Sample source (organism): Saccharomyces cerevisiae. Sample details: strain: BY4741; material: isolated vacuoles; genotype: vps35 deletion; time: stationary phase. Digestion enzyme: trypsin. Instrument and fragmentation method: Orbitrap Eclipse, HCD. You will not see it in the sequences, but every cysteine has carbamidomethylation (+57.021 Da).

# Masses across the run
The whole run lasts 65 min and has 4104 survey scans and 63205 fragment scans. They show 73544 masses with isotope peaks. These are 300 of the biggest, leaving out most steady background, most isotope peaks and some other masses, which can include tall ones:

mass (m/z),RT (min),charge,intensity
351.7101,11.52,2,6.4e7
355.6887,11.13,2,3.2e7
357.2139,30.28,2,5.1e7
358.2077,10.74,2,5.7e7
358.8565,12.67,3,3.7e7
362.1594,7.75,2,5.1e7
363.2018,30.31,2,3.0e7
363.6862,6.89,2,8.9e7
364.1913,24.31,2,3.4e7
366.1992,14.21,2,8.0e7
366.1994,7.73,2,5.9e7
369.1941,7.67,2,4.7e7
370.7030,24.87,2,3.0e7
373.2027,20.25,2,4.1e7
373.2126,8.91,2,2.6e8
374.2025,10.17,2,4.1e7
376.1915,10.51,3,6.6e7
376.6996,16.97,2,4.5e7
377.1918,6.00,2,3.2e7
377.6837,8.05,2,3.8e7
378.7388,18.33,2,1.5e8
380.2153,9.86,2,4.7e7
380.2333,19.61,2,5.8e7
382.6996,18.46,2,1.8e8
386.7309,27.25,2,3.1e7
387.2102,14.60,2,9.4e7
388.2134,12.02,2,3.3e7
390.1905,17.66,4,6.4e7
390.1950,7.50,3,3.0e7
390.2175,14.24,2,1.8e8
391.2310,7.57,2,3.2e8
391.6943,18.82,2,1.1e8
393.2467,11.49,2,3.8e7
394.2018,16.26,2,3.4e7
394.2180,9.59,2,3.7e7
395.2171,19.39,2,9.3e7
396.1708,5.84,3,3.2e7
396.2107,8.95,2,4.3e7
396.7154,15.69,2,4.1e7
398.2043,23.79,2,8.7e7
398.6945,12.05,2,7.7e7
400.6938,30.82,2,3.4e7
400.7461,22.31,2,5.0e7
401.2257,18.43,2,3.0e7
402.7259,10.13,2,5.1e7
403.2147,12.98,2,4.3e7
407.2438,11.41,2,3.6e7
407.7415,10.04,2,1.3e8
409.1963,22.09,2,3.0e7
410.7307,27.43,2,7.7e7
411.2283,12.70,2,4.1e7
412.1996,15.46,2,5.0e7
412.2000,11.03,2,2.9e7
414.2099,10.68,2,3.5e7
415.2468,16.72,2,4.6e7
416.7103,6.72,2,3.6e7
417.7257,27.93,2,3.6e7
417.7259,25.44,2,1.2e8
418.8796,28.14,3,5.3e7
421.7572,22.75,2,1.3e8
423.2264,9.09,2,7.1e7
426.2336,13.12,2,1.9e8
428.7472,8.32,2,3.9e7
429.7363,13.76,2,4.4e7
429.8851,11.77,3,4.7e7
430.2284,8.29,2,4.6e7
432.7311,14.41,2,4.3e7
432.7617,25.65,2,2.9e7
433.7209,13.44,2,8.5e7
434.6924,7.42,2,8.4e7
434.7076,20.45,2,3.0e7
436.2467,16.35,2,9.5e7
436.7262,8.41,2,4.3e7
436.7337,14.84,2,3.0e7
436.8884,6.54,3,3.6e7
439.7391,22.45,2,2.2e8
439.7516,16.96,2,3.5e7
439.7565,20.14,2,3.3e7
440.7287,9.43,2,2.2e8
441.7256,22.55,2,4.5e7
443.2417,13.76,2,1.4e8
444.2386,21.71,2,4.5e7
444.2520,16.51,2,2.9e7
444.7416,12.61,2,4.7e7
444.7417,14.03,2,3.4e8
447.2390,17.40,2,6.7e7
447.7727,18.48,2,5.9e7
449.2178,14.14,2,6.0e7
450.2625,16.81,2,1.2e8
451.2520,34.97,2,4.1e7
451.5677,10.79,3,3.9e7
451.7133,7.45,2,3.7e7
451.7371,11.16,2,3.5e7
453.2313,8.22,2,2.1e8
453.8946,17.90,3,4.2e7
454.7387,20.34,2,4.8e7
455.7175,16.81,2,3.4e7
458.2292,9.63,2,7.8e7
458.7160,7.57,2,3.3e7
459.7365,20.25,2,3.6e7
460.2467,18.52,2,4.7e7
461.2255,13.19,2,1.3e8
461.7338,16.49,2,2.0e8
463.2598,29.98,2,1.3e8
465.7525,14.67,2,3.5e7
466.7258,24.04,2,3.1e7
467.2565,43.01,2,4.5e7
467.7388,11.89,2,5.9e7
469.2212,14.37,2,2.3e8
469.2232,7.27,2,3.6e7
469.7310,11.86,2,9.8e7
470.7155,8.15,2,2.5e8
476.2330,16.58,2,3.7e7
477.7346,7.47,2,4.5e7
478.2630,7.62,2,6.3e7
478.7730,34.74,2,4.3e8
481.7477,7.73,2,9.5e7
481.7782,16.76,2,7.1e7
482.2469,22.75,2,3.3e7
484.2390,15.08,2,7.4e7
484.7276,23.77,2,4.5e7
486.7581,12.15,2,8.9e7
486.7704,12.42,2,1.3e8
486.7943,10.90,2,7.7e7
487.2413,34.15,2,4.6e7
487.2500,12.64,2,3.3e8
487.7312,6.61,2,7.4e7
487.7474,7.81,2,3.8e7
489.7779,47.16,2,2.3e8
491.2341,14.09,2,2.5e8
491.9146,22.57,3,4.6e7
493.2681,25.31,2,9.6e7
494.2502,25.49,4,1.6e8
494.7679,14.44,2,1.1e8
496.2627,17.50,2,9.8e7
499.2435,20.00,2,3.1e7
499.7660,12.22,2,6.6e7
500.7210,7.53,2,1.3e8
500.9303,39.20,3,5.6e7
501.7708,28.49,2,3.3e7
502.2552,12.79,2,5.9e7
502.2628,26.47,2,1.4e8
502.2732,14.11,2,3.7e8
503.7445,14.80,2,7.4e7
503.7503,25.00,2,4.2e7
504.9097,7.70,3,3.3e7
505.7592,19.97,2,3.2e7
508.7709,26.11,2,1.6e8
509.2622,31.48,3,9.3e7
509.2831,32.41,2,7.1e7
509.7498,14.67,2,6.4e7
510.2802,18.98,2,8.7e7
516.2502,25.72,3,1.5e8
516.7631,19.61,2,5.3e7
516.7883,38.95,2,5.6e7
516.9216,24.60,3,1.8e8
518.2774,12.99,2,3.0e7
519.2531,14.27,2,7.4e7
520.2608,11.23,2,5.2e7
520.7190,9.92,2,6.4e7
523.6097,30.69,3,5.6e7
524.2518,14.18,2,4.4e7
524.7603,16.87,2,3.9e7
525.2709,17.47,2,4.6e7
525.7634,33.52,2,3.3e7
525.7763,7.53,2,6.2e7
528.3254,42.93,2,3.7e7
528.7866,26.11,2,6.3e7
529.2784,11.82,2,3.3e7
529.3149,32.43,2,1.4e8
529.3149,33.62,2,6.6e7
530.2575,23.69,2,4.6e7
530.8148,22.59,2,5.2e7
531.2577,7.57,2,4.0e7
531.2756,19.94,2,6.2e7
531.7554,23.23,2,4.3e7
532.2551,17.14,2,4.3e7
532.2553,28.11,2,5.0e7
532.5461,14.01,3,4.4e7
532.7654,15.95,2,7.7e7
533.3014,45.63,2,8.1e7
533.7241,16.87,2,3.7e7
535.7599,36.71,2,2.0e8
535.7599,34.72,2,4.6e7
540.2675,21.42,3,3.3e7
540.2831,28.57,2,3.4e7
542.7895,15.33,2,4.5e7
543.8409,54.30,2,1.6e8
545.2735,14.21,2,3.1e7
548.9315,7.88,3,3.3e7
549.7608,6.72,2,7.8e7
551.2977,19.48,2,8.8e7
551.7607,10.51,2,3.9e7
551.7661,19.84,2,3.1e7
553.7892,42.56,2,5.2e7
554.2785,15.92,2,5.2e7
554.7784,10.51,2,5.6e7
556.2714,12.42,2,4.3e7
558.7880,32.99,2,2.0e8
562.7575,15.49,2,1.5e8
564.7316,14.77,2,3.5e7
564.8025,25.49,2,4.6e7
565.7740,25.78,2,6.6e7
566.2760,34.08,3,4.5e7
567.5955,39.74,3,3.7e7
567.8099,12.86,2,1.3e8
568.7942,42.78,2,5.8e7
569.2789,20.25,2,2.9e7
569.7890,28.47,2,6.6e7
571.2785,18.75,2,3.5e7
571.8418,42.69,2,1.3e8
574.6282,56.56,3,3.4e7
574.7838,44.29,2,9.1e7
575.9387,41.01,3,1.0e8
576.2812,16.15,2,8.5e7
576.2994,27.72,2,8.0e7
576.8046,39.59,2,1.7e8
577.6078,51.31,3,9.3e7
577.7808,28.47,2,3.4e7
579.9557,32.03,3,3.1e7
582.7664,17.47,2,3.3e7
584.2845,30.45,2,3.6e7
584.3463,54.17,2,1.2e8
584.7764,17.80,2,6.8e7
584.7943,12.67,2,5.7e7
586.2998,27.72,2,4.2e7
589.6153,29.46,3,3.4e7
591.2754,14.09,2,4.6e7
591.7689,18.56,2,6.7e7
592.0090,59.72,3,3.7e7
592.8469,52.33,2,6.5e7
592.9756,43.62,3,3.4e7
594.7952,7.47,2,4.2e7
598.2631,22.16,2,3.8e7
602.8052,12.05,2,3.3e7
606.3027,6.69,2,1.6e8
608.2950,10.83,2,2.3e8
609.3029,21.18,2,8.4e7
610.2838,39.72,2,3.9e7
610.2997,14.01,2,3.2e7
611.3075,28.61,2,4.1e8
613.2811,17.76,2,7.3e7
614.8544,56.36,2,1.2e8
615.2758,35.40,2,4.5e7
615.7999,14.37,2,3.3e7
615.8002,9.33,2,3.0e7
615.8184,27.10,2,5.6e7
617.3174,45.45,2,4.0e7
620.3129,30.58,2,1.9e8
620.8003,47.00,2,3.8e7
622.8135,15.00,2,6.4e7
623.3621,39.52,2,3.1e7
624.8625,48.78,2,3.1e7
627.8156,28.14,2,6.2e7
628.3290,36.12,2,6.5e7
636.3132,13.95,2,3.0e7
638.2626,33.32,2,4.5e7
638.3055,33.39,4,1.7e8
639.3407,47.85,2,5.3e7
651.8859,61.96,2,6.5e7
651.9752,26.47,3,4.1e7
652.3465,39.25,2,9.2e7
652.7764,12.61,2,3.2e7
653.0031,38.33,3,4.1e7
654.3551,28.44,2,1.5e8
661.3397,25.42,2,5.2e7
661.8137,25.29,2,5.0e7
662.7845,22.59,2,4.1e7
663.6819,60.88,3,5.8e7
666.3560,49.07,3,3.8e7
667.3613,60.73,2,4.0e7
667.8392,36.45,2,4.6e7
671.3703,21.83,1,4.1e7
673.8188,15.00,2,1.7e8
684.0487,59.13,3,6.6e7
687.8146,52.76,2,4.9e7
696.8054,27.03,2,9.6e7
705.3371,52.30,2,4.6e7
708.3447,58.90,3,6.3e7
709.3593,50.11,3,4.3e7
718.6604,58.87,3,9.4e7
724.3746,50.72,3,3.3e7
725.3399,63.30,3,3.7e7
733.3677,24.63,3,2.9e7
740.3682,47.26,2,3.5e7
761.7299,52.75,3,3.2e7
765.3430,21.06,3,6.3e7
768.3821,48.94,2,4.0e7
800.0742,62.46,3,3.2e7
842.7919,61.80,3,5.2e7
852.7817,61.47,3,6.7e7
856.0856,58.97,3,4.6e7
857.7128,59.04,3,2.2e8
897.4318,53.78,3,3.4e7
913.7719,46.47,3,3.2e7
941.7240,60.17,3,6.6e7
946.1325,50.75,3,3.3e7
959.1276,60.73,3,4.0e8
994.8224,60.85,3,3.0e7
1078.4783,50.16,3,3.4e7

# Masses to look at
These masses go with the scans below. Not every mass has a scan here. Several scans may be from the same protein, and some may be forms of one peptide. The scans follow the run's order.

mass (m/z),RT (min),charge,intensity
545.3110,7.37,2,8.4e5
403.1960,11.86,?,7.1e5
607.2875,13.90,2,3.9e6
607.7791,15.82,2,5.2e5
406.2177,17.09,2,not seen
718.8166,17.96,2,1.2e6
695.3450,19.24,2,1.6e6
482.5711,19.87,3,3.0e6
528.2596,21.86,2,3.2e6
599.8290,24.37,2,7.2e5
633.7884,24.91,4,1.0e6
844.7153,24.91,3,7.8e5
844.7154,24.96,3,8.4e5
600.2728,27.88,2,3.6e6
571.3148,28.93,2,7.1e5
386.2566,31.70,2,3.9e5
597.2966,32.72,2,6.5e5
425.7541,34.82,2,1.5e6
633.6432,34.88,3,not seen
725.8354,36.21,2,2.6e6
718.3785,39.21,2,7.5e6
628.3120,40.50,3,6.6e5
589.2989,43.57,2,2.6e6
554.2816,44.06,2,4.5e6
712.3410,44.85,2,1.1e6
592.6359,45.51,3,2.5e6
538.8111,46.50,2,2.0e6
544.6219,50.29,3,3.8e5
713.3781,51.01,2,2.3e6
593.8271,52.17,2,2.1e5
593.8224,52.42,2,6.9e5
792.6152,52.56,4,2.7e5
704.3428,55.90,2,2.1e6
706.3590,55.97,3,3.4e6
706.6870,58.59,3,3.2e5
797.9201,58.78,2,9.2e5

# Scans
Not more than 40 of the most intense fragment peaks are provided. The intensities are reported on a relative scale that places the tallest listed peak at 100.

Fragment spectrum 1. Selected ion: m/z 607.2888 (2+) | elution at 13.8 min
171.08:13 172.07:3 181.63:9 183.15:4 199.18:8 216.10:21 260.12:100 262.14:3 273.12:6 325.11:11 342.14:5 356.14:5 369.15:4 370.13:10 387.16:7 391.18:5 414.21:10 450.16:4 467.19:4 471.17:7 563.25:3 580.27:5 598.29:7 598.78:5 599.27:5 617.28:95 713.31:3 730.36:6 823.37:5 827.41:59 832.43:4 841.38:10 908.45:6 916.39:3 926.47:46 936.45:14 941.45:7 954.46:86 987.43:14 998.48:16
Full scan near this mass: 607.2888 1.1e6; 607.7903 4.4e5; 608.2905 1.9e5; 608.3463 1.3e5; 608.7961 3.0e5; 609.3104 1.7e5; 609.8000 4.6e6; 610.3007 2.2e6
Top candidate: TNGNPIPEEDK, almost certain
Protein: Target of rapamycin complex 1 subunit KOG1 (KOG1, P38873)
Fragment matches: y2 (262.14) | y3 (391.18) | y5 (617.28) | y6 (730.36) | y7 (827.41) | y7++ (414.21) | y8 (941.45) | y9 (998.48) | b2 (216.10) | b3 (273.12) | b4 (387.16) | y5-H2O (599.27) | b4-H2O (369.15) | b4-NH3 (370.13) | b5-NH3 (467.19) | b6-NH3 (580.27) | int NG (172.07) | int PEE (356.14) | int PEED (471.17)

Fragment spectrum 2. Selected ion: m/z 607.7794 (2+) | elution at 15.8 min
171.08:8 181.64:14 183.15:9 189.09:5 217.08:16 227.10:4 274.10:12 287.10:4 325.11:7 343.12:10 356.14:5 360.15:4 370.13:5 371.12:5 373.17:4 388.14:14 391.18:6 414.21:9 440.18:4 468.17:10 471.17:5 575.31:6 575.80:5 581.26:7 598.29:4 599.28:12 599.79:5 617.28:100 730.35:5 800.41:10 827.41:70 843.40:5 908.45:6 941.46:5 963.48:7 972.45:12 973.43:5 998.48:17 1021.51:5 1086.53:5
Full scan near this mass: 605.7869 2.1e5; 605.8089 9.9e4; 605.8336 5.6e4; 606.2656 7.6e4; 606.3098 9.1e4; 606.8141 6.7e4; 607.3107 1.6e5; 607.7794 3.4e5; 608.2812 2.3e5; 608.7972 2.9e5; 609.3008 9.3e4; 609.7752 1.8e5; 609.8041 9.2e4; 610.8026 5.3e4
Compared with scan 1, this peptide measures about 0.98 Da heavier. Recurring here: scan 1's y3, y5, y6, y7, y7++, y8 and y9. Moved by the same mass: that scan's b2 to 217.08, b3 to 274.10, b4 to 388.14.
Top candidate: TN(deam)GNPIPEEDK, highly likely
Protein: Target of rapamycin complex 1 subunit KOG1 (KOG1, P38873)
Fragment matches: y3 (391.18) | y5 (617.28) | y6 (730.35) | y7 (827.41) | y7++ (414.21) | y8 (941.46) | y9 (998.48) | b2 (217.08) | b3 (274.10) | b4 (388.14) | b6 (598.29) | y3-H2O (373.17) | b4-H2O (370.13) | b4-NH3 (371.12) | b5-NH3 (468.17) | b6-NH3 (581.26) | a2 (189.09) | a4 (360.15) | int PE (227.10) | int N(deam)GN (287.10) | int PEE (356.14) | int PEED (471.17)

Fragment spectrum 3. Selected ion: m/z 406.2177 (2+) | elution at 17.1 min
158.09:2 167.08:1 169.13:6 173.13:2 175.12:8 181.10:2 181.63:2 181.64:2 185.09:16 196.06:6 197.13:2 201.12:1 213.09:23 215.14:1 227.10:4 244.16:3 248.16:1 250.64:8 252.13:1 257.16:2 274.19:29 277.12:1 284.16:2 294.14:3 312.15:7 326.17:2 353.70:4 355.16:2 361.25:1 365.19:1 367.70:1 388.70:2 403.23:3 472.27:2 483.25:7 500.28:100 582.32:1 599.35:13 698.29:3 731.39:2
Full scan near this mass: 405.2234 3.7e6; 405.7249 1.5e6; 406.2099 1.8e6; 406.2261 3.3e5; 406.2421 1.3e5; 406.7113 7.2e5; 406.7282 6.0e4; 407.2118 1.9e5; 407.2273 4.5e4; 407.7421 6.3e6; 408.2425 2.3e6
Top candidate: DPVPEVR, almost certain
Protein: Target of rapamycin complex 1 subunit KOG1 (KOG1, P38873)
Fragment matches: y1 (175.12) | y2 (274.19) | y3 (403.23) | y4 (500.28) | y4++ (250.64) | y5 (599.35) | b2 (213.09) | b3 (312.15) | y1-NH3 (158.09) | y2-NH3 (257.16) | y4-NH3 (483.25) | y5-NH3 (582.32) | b3-H2O (294.14) | a2 (185.09) | a3 (284.16) | int PV-CO (169.13) | int PV (197.13) | int PE (227.10) | int VPE (326.17)

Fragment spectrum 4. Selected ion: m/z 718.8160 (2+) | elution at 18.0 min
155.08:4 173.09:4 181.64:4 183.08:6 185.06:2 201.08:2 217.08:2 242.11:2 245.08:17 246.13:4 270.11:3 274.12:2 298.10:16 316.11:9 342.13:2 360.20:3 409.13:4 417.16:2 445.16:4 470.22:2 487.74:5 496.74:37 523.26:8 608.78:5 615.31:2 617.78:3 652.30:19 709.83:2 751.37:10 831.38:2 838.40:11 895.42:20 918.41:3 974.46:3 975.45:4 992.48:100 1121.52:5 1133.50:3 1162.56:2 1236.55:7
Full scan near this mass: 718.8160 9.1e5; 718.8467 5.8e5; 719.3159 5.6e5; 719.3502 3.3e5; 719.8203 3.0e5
Top candidate: EADEPGSVEYNAR, almost certain
Protein: Target of rapamycin complex 1 subunit KOG1 (KOG1, P38873)
Fragment matches: y3 (360.20) | y4 (523.26) | y5 (652.30) | y6 (751.37) | y7 (838.40) | y8 (895.42) | y9 (992.48) | y9++ (496.74) | y10 (1121.52) | y11 (1236.55) | b2 (201.08) | b3 (316.11) | b4 (445.16) | y9-H2O (974.46) | y9-NH3 (975.45) | y9-H2O++ (487.74) | b2-H2O (183.08) | b3-H2O (298.10) | a2 (173.09) | a4 (417.16) | int PG (155.08) | int DE-CO (217.08) | int PGS (242.11) | int DE (245.08) | int DEP (342.13) | int PGSVE (470.22)

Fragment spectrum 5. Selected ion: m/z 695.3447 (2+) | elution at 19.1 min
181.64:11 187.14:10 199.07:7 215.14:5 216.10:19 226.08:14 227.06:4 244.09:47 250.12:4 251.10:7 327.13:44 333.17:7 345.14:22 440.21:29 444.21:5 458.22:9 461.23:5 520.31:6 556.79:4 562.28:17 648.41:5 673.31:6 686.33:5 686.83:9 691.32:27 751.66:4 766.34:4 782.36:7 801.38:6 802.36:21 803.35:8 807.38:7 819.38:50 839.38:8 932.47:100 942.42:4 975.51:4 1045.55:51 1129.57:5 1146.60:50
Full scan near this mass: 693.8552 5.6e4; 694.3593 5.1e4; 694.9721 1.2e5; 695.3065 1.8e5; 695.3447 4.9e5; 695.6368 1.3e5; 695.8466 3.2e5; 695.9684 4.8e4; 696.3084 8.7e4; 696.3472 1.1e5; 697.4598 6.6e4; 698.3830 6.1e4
Top candidate: NETIIQETQGEK, almost certain
Protein: Target of rapamycin complex 1 subunit KOG1 (KOG1, P38873)
Fragment matches: y3 (333.17) | y4 (461.23) | y5 (562.28) | y6 (691.32) | y7 (819.38) | y8 (932.47) | y9 (1045.55) | y10 (1146.60) | b2 (244.09) | b3 (345.14) | b4 (458.22) | y4-NH3 (444.21) | y6-H2O (673.31) | y7-H2O (801.38) | y7-NH3 (802.36) | y10-NH3 (1129.57) | b2-H2O (226.08) | b2-NH3 (227.06) | b3-H2O (327.13) | b4-H2O (440.21) | a2 (216.10) | parent-H2O++ (686.33) | parent-NH3++ (686.83) | int TI-CO (187.14) | int TI (215.14)

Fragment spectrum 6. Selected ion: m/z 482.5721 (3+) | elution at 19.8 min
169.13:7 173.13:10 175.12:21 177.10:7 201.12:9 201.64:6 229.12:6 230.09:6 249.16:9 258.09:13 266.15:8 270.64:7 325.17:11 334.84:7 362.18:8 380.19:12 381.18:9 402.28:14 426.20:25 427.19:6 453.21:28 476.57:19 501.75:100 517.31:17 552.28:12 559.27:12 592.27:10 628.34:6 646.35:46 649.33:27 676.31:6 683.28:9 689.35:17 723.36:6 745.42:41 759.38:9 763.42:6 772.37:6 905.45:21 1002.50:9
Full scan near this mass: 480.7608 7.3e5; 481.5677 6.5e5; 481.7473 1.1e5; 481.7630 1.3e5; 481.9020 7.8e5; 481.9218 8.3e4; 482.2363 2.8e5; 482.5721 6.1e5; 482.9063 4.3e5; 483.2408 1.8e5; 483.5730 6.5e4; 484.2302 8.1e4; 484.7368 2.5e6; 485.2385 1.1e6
Top candidate: QSLDPCVEDVKR, almost certain
Protein: Target of rapamycin complex 1 subunit KOG1 (KOG1, P38873)
Fragment matches: y1 (175.12) | y3 (402.28) | y3++ (201.64) | y4 (517.31) | y5 (646.35) | y6 (745.42) | y7 (905.45) | y8 (1002.50) | y8++ (501.75) | y9++ (559.27) | y5-H2O (628.34) | b4-H2O (426.20) | b6-H2O (683.28) | parent-H2O+++ (476.57) | int SL-CO (173.13) | int SL (201.12) | int LD (229.12) | int PC-CO (230.09) | int PC (258.09)

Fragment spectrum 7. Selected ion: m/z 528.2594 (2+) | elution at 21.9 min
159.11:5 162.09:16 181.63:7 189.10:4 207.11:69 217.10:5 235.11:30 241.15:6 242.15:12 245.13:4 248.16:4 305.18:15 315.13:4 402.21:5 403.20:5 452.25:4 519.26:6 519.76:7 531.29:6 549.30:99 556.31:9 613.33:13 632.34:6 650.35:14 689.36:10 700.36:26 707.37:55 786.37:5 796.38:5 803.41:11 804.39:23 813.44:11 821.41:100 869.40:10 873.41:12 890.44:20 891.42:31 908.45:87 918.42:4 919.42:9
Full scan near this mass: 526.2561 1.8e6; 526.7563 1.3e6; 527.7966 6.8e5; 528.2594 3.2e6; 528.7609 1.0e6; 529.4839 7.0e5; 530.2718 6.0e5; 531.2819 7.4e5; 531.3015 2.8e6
Top candidate: FSNGTPFGTK, almost certain
Protein: Target of rapamycin complex 1 subunit KOG1 (KOG1, P38873)
Fragment matches: y2 (248.16) | y3 (305.18) | y4 (452.25) | y5 (549.30) | y6 (650.35) | y7 (707.37) | y8 (821.41) | y9 (908.45) | b2 (235.11) | y5-H2O (531.29) | y6-H2O (632.34) | y7-H2O (689.36) | y8-H2O (803.41) | y8-NH3 (804.39) | y8-H2O++ (402.21) | y9-H2O (890.44) | y9-NH3 (891.42) | b2-H2O (217.10) | a2 (207.11) | parent-H2O++ (519.26) | int PF (245.13) | int GTPF (403.20) | parent-H2O++ isotope (519.76)

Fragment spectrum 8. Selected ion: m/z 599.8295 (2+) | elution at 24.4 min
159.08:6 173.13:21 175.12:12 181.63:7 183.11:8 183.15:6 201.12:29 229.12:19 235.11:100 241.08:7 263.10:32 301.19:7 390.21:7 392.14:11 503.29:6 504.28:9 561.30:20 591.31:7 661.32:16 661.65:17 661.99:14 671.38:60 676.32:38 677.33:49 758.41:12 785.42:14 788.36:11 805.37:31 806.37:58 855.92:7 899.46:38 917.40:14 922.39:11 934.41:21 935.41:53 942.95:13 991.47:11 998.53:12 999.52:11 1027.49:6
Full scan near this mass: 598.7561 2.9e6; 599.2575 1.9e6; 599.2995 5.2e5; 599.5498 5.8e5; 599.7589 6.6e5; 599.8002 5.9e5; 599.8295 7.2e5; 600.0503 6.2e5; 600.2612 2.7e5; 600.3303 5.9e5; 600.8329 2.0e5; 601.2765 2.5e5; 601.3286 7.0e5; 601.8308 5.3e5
Top candidate: SLVNNPALQSR, almost certain
Protein: Target of rapamycin complex 1 subunit KOG1 (KOG1, P38873)
Fragment matches: y1 (175.12) | y3 (390.21) | y4 (503.29) | y6 (671.38) | y7 (785.42) | y8 (899.46) | y9 (998.53) | b2 (201.12) | b2-H2O (183.11) | a2 (173.13)

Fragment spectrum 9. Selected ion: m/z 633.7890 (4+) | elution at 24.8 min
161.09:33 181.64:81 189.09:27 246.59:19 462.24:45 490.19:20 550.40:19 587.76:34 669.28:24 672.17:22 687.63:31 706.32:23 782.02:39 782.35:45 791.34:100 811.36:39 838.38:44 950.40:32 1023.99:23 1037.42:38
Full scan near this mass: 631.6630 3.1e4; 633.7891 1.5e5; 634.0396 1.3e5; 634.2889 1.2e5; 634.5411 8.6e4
Top candidate: TSNLGHNNLPFYHSNDTTDEQK, highly likely
Protein: Target of rapamycin complex 1 subunit KOG1 (KOG1, P38873)
Fragment matches: y8 (950.40) | y9 (1037.42) | y10++ (587.76) | y11++ (669.28) | y13++ (791.34) | y18+++ (706.32) | y20+++ (782.02) | b2 (189.09) | b8 (838.38) | y13-H2O++ (782.35) | a2 (161.09)

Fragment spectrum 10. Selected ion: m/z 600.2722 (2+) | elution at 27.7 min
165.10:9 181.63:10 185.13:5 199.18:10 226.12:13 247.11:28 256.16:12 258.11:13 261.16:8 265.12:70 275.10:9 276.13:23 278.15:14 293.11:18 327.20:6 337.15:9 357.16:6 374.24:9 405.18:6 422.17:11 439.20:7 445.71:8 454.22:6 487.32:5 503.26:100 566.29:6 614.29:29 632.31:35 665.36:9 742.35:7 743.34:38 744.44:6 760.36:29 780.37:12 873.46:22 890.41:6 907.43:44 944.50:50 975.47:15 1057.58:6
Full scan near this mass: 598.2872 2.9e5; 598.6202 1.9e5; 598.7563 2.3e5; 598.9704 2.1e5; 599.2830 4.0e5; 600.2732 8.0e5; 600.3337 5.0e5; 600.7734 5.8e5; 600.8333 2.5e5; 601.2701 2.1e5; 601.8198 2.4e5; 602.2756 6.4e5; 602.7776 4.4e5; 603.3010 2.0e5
Top candidate: EYFQEPQMK, almost certain
Protein: Target of rapamycin complex 1 subunit KOG1 (KOG1, P38873)
Fragment matches: y2 (278.15) | y4 (503.26) | y5 (632.31) | y6 (760.36) | y7 (907.43) | y7++ (454.22) | b2 (293.11) | y5-H2O (614.29) | y6-H2O (742.35) | y6-NH3 (743.34) | y7-NH3 (890.41) | y7-NH3++ (445.71) | b2-H2O (275.10) | b3-H2O (422.17) | a2 (265.12) | int PQ (226.12) | int QE (258.11) | int FQ (276.13) | int PQM (357.16) | int FQE (405.18) | int YFQ (439.20)

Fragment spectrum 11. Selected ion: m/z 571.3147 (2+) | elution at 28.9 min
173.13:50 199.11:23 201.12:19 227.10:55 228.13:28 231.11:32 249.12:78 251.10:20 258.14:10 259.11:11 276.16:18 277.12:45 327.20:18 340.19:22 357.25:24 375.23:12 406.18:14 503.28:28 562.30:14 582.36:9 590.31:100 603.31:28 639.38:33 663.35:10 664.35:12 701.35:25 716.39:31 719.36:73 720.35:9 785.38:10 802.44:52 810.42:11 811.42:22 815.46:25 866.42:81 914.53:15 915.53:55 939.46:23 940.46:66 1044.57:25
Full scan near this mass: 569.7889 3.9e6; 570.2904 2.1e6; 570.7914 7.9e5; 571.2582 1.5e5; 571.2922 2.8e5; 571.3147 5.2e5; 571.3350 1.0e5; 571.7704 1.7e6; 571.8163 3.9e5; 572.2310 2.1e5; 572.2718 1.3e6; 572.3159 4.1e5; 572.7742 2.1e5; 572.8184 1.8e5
Top candidate: PEIYGPQPLK, almost certain
Protein: Target of rapamycin complex 1 subunit KOG1 (KOG1, P38873)
Fragment matches: y3 (357.25) | y5 (582.36) | y6 (639.38) | y7 (802.44) | y8 (915.53) | y9 (1044.57) | b2 (227.10) | b3 (340.19) | b7 (785.38) | a2 (199.11)

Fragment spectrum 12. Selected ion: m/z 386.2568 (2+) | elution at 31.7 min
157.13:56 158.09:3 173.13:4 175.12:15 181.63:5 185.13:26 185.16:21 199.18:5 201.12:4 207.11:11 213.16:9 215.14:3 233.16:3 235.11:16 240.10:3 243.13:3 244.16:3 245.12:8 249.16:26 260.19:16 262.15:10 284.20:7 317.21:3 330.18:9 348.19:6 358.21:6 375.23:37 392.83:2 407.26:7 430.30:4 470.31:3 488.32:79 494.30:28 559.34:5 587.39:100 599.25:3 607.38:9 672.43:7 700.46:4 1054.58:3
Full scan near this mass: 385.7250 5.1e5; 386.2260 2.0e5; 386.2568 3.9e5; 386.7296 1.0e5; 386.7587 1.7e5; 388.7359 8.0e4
Top candidate: ALVLLSR, almost certain
Protein: Target of rapamycin complex 1 subunit KOG1 (KOG1, P38873)
Fragment matches: y1 (175.12) | y2 (262.15) | y3 (375.23) | y4 (488.32) | y5 (587.39) | y6 (700.46) | b2 (185.13) | b3 (284.20) | y1-NH3 (158.09) | y2-NH3 (245.12) | y3-NH3 (358.21) | y4-H2O (470.31) | a2 (157.13) | int LS-CO (173.13) | int LV-CO (185.16) | int LS (201.12) | int LV (213.16)

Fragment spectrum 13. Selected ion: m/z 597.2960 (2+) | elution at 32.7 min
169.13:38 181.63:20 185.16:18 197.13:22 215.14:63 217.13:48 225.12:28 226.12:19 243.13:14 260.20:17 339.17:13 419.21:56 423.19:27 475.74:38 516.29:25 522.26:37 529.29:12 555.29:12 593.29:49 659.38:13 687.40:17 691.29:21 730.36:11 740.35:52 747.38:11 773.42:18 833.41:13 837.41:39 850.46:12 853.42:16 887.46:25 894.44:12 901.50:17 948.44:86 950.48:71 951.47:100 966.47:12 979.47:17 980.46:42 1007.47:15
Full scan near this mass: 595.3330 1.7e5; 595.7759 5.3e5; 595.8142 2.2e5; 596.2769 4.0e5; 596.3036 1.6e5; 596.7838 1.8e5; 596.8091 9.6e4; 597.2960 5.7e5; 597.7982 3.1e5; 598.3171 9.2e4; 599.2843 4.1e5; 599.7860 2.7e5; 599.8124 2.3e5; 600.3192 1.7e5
Top candidate: ELGGPFAVM(ox)EK, almost certain
Protein: Target of rapamycin complex 1 subunit KOG1 (KOG1, P38873)
Fragment matches: y3 (423.19) | y4 (522.26) | y5 (593.29) | y7 (837.41) | y7++ (419.21) | y8 (894.44) | b2 (243.13) | y7-CH4SO (773.42) | y9-CH4SO (887.46) | b2-H2O (225.12) | b4-H2O (339.17) | a2 (215.14)

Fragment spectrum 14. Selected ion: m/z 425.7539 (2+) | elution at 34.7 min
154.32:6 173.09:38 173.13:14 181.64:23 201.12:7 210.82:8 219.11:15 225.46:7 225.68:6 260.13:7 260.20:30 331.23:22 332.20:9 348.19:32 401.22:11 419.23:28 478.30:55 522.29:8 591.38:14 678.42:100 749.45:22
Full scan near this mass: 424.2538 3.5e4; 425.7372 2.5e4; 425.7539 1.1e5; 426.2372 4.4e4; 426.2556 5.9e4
Top candidate: TASIFALK, almost certain
Protein: Target of rapamycin complex 1 subunit KOG1 (KOG1, P38873)
Fragment matches: y2 (260.20) | y3 (331.23) | y4 (478.30) | y5 (591.38) | y6 (678.42) | y7 (749.45) | b2 (173.09) | b3 (260.13) | int SI-CO (173.13) | int SI (201.12) | int FA (219.11) | int IFA (332.20) | int SIF (348.19) | int ASIF (419.23)

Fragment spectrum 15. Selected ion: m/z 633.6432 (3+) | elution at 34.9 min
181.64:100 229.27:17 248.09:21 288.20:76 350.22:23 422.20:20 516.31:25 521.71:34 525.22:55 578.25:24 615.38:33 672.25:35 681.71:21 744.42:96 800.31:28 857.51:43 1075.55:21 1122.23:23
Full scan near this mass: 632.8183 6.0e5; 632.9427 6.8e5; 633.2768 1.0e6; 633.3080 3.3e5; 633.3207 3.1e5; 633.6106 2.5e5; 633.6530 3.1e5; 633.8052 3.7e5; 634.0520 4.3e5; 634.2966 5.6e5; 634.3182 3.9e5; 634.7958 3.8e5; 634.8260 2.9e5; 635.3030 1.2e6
Top candidate: HCQVM(ox)QNQLEVIDLR, almost certain
Protein: Target of rapamycin complex 1 subunit KOG1 (KOG1, P38873)
Fragment matches: y2 (288.20) | y4 (516.31) | y5 (615.38) | y6 (744.42) | y7 (857.51) | b4 (525.22) | b5 (672.25) | b6 (800.31) | b8++ (521.71) | b9++ (578.25)

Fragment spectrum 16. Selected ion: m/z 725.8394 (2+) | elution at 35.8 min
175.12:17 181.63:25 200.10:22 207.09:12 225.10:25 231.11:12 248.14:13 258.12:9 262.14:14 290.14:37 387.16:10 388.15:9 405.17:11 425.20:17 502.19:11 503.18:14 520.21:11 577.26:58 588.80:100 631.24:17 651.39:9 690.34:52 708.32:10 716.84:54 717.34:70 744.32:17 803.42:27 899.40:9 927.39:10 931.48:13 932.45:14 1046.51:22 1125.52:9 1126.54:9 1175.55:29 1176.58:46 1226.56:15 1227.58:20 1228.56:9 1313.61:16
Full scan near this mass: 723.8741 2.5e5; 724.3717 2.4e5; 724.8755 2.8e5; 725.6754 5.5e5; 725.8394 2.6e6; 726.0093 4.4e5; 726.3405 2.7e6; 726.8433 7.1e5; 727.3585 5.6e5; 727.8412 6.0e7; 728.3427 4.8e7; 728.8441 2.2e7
Top candidate: QFEDQLITADDR, almost certain
Protein: Target of rapamycin complex 1 subunit KOG1 (KOG1, P38873)
Fragment matches: y1 (175.12) | y2 (290.14) | y5 (577.26) | y6 (690.34) | y7 (803.42) | y8 (931.48) | y10 (1175.55) | b3 (405.17) | b4 (520.21) | b9 (1046.51) | b2-H2O (258.12) | b3-H2O (387.16) | b3-NH3 (388.15) | b4-H2O (502.19) | b4-NH3 (503.18) | b5-NH3 (631.24) | b6-NH3 (744.32) | a2 (248.14) | parent-H2O++ (716.84) | parent-NH3++ (717.34)

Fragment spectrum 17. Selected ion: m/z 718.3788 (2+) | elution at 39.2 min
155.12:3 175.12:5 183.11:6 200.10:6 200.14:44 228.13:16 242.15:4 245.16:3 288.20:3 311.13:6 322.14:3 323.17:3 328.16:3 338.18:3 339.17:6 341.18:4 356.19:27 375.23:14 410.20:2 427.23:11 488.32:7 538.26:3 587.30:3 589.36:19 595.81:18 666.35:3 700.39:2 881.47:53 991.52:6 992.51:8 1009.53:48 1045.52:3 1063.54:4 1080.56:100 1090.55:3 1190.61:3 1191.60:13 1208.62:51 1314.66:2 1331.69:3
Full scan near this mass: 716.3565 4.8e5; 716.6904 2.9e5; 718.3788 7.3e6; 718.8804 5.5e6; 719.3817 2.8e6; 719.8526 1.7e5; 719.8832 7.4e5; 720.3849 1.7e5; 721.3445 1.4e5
Top candidate: NLQAQYETLSLR, almost certain
Protein: Target of rapamycin complex 1 subunit KOG1 (KOG1, P38873)
Fragment matches: y1 (175.12) | y2 (288.20) | y3 (375.23) | y4 (488.32) | y5 (589.36) | y7 (881.47) | y8 (1009.53) | y9 (1080.56) | y10 (1208.62) | b2 (228.13) | b3 (356.19) | b4 (427.23) | y6-H2O (700.39) | y8-H2O (991.52) | y8-NH3 (992.51) | y9-NH3 (1063.54) | y10-H2O (1190.61) | y10-NH3 (1191.60) | y10-H2O++ (595.81) | b3-H2O (338.18) | b3-NH3 (339.17) | b4-NH3 (410.20) | b5-NH3 (538.26) | a2 (200.14) | int QA (200.10) | int LQ (242.15) | int QAQ (328.16)

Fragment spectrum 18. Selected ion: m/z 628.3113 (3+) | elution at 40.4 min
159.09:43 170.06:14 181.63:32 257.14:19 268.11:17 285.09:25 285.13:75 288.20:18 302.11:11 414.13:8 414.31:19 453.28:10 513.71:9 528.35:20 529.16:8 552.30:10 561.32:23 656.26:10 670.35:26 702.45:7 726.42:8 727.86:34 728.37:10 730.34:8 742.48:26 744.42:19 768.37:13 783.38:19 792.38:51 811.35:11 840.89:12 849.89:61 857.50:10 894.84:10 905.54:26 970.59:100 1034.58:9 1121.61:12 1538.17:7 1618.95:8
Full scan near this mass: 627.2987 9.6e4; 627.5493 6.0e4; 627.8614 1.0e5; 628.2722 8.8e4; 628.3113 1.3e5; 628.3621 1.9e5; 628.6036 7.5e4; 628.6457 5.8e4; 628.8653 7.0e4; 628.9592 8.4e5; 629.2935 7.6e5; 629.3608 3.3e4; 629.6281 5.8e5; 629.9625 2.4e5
Relative to scan 15, this peptide measures about 16.00 Da lighter. The peaks in common include that scan's y2, y6 and y7. Moved by the same mass, divided by the ion's charge: that scan's b5 to 656.26, b8++ to 513.71.
Top candidate: HCQVMQNQLEVIDLR, highly likely
Protein: Target of rapamycin complex 1 subunit KOG1 (KOG1, P38873)
Fragment matches: y2 (288.20) | y6 (744.42) | y7 (857.50) | b5 (656.26) | b8++ (513.71)

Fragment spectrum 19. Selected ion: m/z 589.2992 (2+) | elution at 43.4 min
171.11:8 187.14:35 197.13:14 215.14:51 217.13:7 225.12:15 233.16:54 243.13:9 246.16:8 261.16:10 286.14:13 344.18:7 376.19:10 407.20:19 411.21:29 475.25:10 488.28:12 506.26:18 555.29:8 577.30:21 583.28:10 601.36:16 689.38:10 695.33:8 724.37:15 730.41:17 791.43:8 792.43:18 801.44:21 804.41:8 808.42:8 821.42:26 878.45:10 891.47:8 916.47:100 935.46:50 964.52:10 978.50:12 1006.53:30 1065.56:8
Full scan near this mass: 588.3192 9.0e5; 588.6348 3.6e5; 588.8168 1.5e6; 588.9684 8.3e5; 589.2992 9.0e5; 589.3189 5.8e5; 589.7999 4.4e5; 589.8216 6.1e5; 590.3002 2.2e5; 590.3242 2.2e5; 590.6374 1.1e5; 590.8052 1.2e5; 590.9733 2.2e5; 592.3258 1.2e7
Compared with scan 13, this peptide measures about 15.99 Da lighter. Shared peaks include that scan's b2. Moved by the same mass, divided by the ion's charge: scan 13's y3 to 407.20, y4 to 506.26, y5 to 577.30, y7 to 821.42, y7++ to 411.21.
Top candidate: ELGGPFAVMEK, almost certain
Protein: Target of rapamycin complex 1 subunit KOG1 (KOG1, P38873)
Fragment matches: y3 (407.20) | y4 (506.26) | y5 (577.30) | y6 (724.37) | y7 (821.42) | y7++ (411.21) | y8 (878.45) | y9 (935.46) | b2 (243.13) | b2-H2O (225.12) | b6-H2O (583.28) | a2 (215.14)
Likely also present: FIDAEIIEAR [z=2] - y2 (246.16) | b2 (261.16) | b3 (376.19) | y4 (488.28) | y5 (601.36) | y6 (730.41) | y7 (801.44) | y8 (916.47)

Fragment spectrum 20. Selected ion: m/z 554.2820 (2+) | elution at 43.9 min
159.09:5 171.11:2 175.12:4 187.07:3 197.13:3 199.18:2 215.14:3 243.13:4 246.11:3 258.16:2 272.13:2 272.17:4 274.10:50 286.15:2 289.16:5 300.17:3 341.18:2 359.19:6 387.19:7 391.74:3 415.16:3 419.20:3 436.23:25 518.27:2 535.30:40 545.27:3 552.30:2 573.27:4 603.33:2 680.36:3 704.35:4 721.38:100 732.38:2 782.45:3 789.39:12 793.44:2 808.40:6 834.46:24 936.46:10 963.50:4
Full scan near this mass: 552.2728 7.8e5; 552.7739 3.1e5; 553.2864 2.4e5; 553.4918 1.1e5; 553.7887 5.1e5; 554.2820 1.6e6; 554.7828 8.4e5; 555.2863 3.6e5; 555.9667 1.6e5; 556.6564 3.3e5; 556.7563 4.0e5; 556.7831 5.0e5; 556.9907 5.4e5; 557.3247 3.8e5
Top candidate: SGEIWVFNR, almost certain
Protein: Target of rapamycin complex 1 subunit KOG1 (KOG1, P38873)
Fragment matches: y1 (175.12) | y2 (289.16) | y3 (436.23) | y4 (535.30) | y5 (721.38) | y6 (834.46) | y7 (963.50) | b3 (274.10) | b4 (387.19) | b5 (573.27) | y2-NH3 (272.13) | y3-NH3 (419.20) | y4-NH3 (518.27) | y5-NH3 (704.35) | a3 (246.11) | a4 (359.19) | parent-H2O++ (545.27) | int GE (187.07) | int EI-CO (215.14) | int EI (243.13) | int WV-CO (258.16) | int WV (286.15) | W immonium (159.09)

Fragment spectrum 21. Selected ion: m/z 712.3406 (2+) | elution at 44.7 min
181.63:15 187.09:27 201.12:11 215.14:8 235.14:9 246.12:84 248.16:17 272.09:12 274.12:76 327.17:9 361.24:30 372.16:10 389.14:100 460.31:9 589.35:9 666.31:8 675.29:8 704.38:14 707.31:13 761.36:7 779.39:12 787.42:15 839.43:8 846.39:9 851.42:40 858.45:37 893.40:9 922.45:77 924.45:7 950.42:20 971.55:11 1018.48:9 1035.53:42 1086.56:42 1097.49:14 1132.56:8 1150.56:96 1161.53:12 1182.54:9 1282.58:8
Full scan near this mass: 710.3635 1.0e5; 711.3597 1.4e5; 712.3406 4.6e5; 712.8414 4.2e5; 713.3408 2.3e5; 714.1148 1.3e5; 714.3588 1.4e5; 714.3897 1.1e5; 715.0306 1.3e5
Top candidate: SWDLAM(ox)DEVLTK, almost certain
Protein: Target of rapamycin complex 1 subunit KOG1 (KOG1, P38873)
Fragment matches: y2 (248.16) | y3 (361.24) | y4 (460.31) | y5 (589.35) | y6 (704.38) | y7 (851.42) | y8 (922.45) | y9 (1035.53) | y10 (1150.56) | b2 (274.12) | b3 (389.14) | y7-CH4SO (787.42) | y8-CH4SO (858.45) | y10-CH4SO (1086.56) | y10-H2O (1132.56) | a2 (246.12) | int LT (215.14)

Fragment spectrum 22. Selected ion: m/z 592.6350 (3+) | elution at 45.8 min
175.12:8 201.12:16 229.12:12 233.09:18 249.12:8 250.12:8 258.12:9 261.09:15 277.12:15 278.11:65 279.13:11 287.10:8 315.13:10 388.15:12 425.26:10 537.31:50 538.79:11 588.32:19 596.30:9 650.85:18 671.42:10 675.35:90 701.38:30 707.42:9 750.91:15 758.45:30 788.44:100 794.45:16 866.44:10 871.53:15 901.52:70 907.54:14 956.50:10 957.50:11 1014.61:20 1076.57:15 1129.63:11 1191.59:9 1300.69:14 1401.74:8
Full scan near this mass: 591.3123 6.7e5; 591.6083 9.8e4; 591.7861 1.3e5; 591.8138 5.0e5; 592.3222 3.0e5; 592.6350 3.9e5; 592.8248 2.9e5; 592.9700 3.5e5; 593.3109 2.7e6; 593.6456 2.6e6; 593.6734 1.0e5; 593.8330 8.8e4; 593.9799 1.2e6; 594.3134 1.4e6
Top candidate: VEAWVDPLNFQDSKK, highly likely
Protein: Target of rapamycin complex 1 subunit KOG1 (KOG1, P38873)
Fragment matches: y7 (866.44) | y9 (1076.57) | y9++ (538.79) | y10 (1191.59) | y10++ (596.30) | b2 (229.12) | a2 (201.12)
Likely also present: YNVTGNDLLISYHIR [z=3] - y1 (175.12) | b2 (278.11) | y3 (425.26) | y4 (588.32) | y5 (675.35) | y6 (788.44) | y7 (901.52) | y8 (1014.61) | y9 (1129.63) | y11 (1300.69) | y12 (1401.74)

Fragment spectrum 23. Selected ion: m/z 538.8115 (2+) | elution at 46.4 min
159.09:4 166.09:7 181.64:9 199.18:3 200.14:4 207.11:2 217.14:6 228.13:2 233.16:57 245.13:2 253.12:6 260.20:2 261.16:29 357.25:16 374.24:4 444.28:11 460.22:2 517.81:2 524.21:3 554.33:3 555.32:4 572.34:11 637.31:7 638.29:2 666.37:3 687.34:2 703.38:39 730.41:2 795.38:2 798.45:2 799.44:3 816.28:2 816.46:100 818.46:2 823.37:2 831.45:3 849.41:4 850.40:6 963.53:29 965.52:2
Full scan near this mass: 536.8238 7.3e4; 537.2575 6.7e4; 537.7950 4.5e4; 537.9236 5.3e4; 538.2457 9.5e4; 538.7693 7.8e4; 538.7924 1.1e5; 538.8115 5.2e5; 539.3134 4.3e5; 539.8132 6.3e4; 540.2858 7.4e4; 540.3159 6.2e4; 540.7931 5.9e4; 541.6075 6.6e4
Top candidate: IFLMQSPLK, almost certain
Protein: Target of rapamycin complex 1 subunit KOG1 (KOG1, P38873)
Fragment matches: y2 (260.20) | y3 (357.25) | y4 (444.28) | y5 (572.34) | y6 (703.38) | y7 (816.46) | y8 (963.53) | b2 (261.16) | b3 (374.24) | y5-H2O (554.33) | y5-NH3 (555.32) | y7-H2O (798.45) | y7-NH3 (799.44) | a2 (233.16) | int LM-CO (217.14) | int LM (245.13) | int LMQS (460.22)

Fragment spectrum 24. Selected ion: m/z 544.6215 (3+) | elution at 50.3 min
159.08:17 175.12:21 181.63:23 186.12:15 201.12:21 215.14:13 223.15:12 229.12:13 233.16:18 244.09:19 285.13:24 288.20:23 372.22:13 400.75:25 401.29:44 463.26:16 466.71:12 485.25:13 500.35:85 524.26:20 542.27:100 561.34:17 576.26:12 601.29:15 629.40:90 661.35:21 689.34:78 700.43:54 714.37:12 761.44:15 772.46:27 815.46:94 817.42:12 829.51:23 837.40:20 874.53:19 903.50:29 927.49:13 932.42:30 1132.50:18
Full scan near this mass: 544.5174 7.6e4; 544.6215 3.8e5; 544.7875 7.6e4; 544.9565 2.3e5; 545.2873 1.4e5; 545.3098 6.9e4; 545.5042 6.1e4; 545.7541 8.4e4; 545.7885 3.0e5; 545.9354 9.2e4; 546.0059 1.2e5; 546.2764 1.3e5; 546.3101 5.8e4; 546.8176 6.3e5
Top candidate: HFISGFQDAEVILR, almost certain
Protein: Target of rapamycin complex 1 subunit KOG1 (KOG1, P38873)
Fragment matches: y1 (175.12) | y2 (288.20) | y3 (401.29) | y4 (500.35) | y5 (629.40) | y6 (700.43) | y7 (815.46) | b2 (285.13) | b4 (485.25) | b5 (542.27) | b6 (689.34) | b8 (932.42) | b8++ (466.71) | b10 (1132.50) | y8-H2O++ (463.26) | b5-H2O (524.26) | a6 (661.35) | int IS (201.12) | int EV (229.12) | int QD (244.09)

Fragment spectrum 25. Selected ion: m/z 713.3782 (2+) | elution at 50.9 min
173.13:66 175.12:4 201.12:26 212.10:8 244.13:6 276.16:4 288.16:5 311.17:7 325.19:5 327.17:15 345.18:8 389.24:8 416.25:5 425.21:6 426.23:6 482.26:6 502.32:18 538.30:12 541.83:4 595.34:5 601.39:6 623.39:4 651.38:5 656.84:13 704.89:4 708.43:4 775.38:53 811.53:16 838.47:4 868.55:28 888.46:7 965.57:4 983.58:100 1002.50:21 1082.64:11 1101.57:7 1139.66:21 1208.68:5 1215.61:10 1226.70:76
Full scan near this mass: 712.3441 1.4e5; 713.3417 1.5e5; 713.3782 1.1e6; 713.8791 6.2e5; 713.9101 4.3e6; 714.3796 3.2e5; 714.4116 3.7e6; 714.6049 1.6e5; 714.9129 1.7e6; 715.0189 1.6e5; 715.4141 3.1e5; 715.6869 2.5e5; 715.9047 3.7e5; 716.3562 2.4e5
Top candidate: IPNVNIPGMLSDR, almost certain
Protein: Target of rapamycin complex 1 subunit KOG1 (KOG1, P38873)
Fragment matches: y1 (175.12) | y7 (775.38) | y8 (888.46) | y9 (1002.50) | y10 (1101.57) | y11 (1215.61) | y12++ (656.84) | b3 (325.19) | b5 (538.30) | b6 (651.38) | a6 (623.39) | int PNV (311.17) | int PNVN (425.21)

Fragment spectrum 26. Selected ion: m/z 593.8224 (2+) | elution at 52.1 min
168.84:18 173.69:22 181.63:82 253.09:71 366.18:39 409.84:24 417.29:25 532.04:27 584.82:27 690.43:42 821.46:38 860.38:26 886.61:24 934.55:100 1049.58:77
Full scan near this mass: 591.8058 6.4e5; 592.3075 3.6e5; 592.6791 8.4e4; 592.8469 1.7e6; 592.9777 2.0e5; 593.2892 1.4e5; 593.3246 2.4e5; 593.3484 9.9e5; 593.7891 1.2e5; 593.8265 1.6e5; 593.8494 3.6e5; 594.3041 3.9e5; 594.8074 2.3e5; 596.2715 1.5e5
Top candidate: HDLMIAALFR, highly likely
Protein: Target of rapamycin complex 1 subunit KOG1 (KOG1, P38873)
Fragment matches: y6 (690.43) | y7 (821.46) | y8 (934.55) | y9 (1049.58) | b2 (253.09) | b3 (366.18) | parent-H2O++ (584.82)

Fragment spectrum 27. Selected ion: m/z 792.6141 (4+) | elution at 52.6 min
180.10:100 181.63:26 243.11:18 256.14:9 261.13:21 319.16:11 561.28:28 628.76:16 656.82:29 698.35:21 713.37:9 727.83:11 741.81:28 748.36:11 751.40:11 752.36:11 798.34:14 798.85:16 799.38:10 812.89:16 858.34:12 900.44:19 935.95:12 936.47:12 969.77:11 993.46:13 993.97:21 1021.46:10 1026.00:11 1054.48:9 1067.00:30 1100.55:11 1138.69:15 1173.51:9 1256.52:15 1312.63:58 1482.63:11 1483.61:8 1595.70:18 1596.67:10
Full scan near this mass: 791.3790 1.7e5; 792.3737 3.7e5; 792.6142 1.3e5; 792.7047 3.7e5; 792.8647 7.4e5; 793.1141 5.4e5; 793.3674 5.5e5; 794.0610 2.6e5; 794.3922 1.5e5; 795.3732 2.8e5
Top candidate: IM(ox)PWYNCHPVSDPELPDSITTHPMWK, highly likely
Protein: Target of rapamycin complex 1 subunit KOG1 (KOG1, P38873)
Fragment matches: y4 (561.28) | y7 (900.44) | y9 (1100.55) | y11 (1312.63) | y11++ (656.82) | y12++ (713.37) | y24+++ (969.77) | b2 (261.13) | b13-NH3 (1596.67) | b13-H2O++ (798.34) | b13-H2O++ isotope (798.85)

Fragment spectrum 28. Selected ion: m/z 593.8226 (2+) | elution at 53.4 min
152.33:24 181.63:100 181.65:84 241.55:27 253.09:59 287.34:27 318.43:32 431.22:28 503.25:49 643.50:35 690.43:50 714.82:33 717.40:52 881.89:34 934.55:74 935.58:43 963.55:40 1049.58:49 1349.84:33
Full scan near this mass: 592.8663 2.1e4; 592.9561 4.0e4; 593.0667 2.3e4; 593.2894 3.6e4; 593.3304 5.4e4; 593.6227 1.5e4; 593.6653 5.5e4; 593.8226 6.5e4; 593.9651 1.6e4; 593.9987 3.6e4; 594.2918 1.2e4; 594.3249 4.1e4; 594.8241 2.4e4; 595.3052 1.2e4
The same precursor as scan 26. Recurring here: that scan's b2, y6, y8 and y9.
Top candidate: HDLMIAALFR, highly likely
Protein: Target of rapamycin complex 1 subunit KOG1 (KOG1, P38873)
Fragment matches: y6 (690.43) | y8 (934.55) | y9 (1049.58) | b2 (253.09)

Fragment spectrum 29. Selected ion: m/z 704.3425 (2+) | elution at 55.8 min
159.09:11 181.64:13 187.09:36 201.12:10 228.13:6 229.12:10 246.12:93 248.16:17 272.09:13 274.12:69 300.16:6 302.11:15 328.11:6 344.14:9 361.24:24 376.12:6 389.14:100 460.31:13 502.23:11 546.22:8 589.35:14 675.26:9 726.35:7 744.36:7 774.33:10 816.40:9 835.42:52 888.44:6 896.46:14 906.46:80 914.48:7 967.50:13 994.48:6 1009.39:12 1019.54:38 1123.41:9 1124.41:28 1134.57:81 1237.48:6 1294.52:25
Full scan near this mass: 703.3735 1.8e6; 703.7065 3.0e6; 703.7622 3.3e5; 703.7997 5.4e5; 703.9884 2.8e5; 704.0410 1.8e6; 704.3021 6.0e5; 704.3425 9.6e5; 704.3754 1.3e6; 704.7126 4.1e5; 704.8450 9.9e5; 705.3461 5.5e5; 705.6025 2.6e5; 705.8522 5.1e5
Compared with scan 21, this peptide measures about 16.00 Da lighter. Shared peaks include that scan's b2, b3, y2, y3 and y4. Moved by the same mass: that scan's y7 to 835.42, y8 to 906.46, y9 to 1019.54, y10 to 1134.57.
Top candidate: SWDLAMDEVLTK, almost certain
Protein: Target of rapamycin complex 1 subunit KOG1 (KOG1, P38873)
Fragment matches: y2 (248.16) | y3 (361.24) | y4 (460.31) | y7 (835.42) | y8 (906.46) | y9 (1019.54) | y10 (1134.57) | b2 (274.12) | b3 (389.14) | b4 (502.23) | y8-H2O (888.44) | a2 (246.12) | int DL-CO (201.12) | int DL (229.12) | int DLA (300.16) | int WD (302.11) | int DEV (344.14) | int MDE (376.12) | W immonium (159.09)

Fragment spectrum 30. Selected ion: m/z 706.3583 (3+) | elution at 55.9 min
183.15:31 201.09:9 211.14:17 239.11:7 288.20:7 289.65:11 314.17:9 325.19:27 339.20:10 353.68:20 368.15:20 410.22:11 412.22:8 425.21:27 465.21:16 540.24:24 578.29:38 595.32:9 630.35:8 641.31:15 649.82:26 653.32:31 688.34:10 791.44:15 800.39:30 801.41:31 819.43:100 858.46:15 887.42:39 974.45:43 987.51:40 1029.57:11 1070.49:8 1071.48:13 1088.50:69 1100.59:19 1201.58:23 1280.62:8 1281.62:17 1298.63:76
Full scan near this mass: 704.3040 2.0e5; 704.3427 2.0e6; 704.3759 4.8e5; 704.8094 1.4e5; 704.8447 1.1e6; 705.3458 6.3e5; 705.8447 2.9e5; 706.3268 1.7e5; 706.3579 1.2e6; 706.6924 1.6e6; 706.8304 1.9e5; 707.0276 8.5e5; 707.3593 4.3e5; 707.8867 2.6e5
Top candidate: HTEPLQLPLNSSFLDYSR, almost certain
Protein: Target of rapamycin complex 1 subunit KOG1 (KOG1, P38873)
Fragment matches: y3 (425.21) | y4 (540.24) | y5 (653.32) | y6 (800.39) | y7 (887.42) | y8 (974.45) | y9 (1088.50) | y10 (1201.58) | y11 (1298.63) | y11++ (649.82) | b2 (239.11) | b3 (368.15) | b4 (465.21) | b5 (578.29) | b5++ (289.65) | b6++ (353.68) | b7 (819.43) | b7++ (410.22) | b9 (1029.57) | y9-H2O (1070.49) | y9-NH3 (1071.48) | y11-H2O (1280.62) | y11-NH3++ (641.31) | b6-H2O (688.34) | a7 (791.44) | int PL-CO (183.15) | int PL (211.14) | int PLN (325.19) | int PLQ (339.20) | int PLNS (412.22)

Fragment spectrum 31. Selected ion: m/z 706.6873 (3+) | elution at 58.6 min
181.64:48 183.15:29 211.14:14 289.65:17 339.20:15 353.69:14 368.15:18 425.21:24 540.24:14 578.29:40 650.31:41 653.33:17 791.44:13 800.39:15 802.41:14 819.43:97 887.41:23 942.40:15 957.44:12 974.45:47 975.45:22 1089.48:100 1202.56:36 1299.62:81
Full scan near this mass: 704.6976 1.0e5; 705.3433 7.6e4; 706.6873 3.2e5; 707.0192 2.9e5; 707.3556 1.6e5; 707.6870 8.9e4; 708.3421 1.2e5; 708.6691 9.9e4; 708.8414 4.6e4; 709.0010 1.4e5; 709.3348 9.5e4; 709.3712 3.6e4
Relative to scan 30, this peptide measures about 0.99 Da heavier. Shared peaks include that scan's b6++, b7, y3, y4, y5, y6, y7 and y8. Moved by the same mass, divided by the ion's charge: that scan's y9 to 1089.48, y10 to 1202.56, y11 to 1299.62, y11++ to 650.31.
Top candidate: HTEPLQLPLN(deam)SSFLDYSR, almost certain
Protein: Target of rapamycin complex 1 subunit KOG1 (KOG1, P38873)
Fragment matches: y3 (425.21) | y4 (540.24) | y5 (653.33) | y6 (800.39) | y7 (887.41) | y8 (974.45) | y9 (1089.48) | y10 (1202.56) | y11 (1299.62) | y11++ (650.31) | b3 (368.15) | b5 (578.29) | b5++ (289.65) | b6++ (353.69) | b7 (819.43) | y8-NH3 (957.44) | b7-NH3 (802.41) | a7 (791.44) | int PL-CO (183.15) | int PL (211.14) | int PLQ (339.20)

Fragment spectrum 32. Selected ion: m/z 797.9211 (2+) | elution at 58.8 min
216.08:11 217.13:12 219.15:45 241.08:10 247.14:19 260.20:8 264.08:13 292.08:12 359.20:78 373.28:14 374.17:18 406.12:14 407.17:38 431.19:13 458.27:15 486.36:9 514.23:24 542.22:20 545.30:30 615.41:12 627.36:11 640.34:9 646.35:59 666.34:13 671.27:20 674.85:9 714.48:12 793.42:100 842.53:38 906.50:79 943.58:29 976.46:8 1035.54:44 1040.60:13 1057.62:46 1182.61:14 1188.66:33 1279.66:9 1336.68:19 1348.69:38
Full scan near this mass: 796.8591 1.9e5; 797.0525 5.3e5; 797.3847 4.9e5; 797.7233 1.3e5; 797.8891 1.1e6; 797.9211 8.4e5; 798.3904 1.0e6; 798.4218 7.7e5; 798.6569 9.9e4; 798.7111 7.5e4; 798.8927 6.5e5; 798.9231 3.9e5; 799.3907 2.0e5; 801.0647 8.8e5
Top candidate: FVCMNTGAVEILLK, almost certain
Protein: Target of rapamycin complex 1 subunit KOG1 (KOG1, P38873)
Fragment matches: y2 (260.20) | y3 (373.28) | y4 (486.36) | y5 (615.41) | y6 (714.48) | y8 (842.53) | y9 (943.58) | y10 (1057.62) | y11 (1188.66) | y12 (1348.69) | y12++ (674.85) | b2 (247.14) | b3 (407.17) | y10-NH3 (1040.60) | a2 (219.15) | int CMN (406.12)
Likely also present: EEGPFELFTSVPSR [z=2] - y3 (359.20) | y4 (458.27) | y5 (545.30) | y6 (646.35) | y7 (793.42) | y8 (906.50) | y9 (1035.54) | y10 (1182.61) | y11 (1279.66) | y12 (1336.68)

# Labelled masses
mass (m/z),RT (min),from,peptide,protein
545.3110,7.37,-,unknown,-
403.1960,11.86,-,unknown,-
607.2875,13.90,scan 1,TNGNPIPEEDK,KOG1
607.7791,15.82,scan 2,TN(deam)GNPIPEEDK,KOG1
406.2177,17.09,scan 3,DPVPEVR,KOG1
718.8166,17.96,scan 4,EADEPGSVEYNAR,KOG1
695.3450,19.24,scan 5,NETIIQETQGEK,KOG1
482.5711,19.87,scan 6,QSLDPCVEDVKR,KOG1
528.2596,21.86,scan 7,FSNGTPFGTK,KOG1
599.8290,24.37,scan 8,SLVNNPALQSR,KOG1
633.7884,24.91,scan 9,TSNLGHNNLPFYHSNDTTDEQK,KOG1
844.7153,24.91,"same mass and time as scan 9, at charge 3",TSNLGHNNLPFYHSNDTTDEQK,KOG1
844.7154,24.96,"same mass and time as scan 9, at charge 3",TSNLGHNNLPFYHSNDTTDEQK,KOG1
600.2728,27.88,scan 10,EYFQEPQMK,KOG1
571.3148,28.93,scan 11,PEIYGPQPLK,KOG1
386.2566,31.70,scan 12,ALVLLSR,KOG1
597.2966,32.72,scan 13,ELGGPFAVM(ox)EK,KOG1
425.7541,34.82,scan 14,TASIFALK,KOG1
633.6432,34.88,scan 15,HCQVM(ox)QNQLEVIDLR,KOG1
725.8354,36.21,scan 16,QFEDQLITADDR,KOG1
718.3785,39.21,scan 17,NLQAQYETLSLR,KOG1
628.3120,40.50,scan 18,HCQVMQNQLEVIDLR,KOG1
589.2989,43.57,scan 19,ELGGPFAVMEK,KOG1
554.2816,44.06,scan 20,SGEIWVFNR,KOG1
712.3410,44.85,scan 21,SWDLAM(ox)DEVLTK,KOG1
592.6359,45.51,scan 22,VEAWVDPLNFQDSKK,KOG1
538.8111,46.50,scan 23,IFLMQSPLK,KOG1
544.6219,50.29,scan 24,HFISGFQDAEVILR,KOG1
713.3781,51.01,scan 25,IPNVNIPGMLSDR,KOG1
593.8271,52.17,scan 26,HDLMIAALFR,KOG1
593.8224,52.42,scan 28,HDLMIAALFR,KOG1
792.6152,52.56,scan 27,IM(ox)PWYNCHPVSDPELPDSITTHPMWK,KOG1
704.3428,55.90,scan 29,SWDLAMDEVLTK,KOG1
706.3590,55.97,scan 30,HTEPLQLPLNSSFLDYSR,KOG1
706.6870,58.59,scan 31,HTEPLQLPLN(deam)SSFLDYSR,KOG1
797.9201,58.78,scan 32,FVCMNTGAVEILLK,KOG1

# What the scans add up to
- Scans 1, 2, 3, 4, 5, 6, 7, 8, 9, 10, 11, 12, 13, 14, 15, 16, 17, 18, 19, 20, 21, 22, 23, 24, 25, 26, 27, 28, 29, 30, 31 and 32: 26 peptides of Target of rapamycin complex 1 subunit KOG1 (KOG1, P38873). These scans cover residues 2-11, 49-59, 109-123, 131-142, 147-158, 187-195, 299-307, 335-347, 381-390, 398-435, 494-504, 570-576, 692-713, 775-788, 792-820, 870-884, 1002-1012, 1132-1158, 1161-1173, 1180-1191, 1219-1230 and 1247-1256 of its 1557 residues.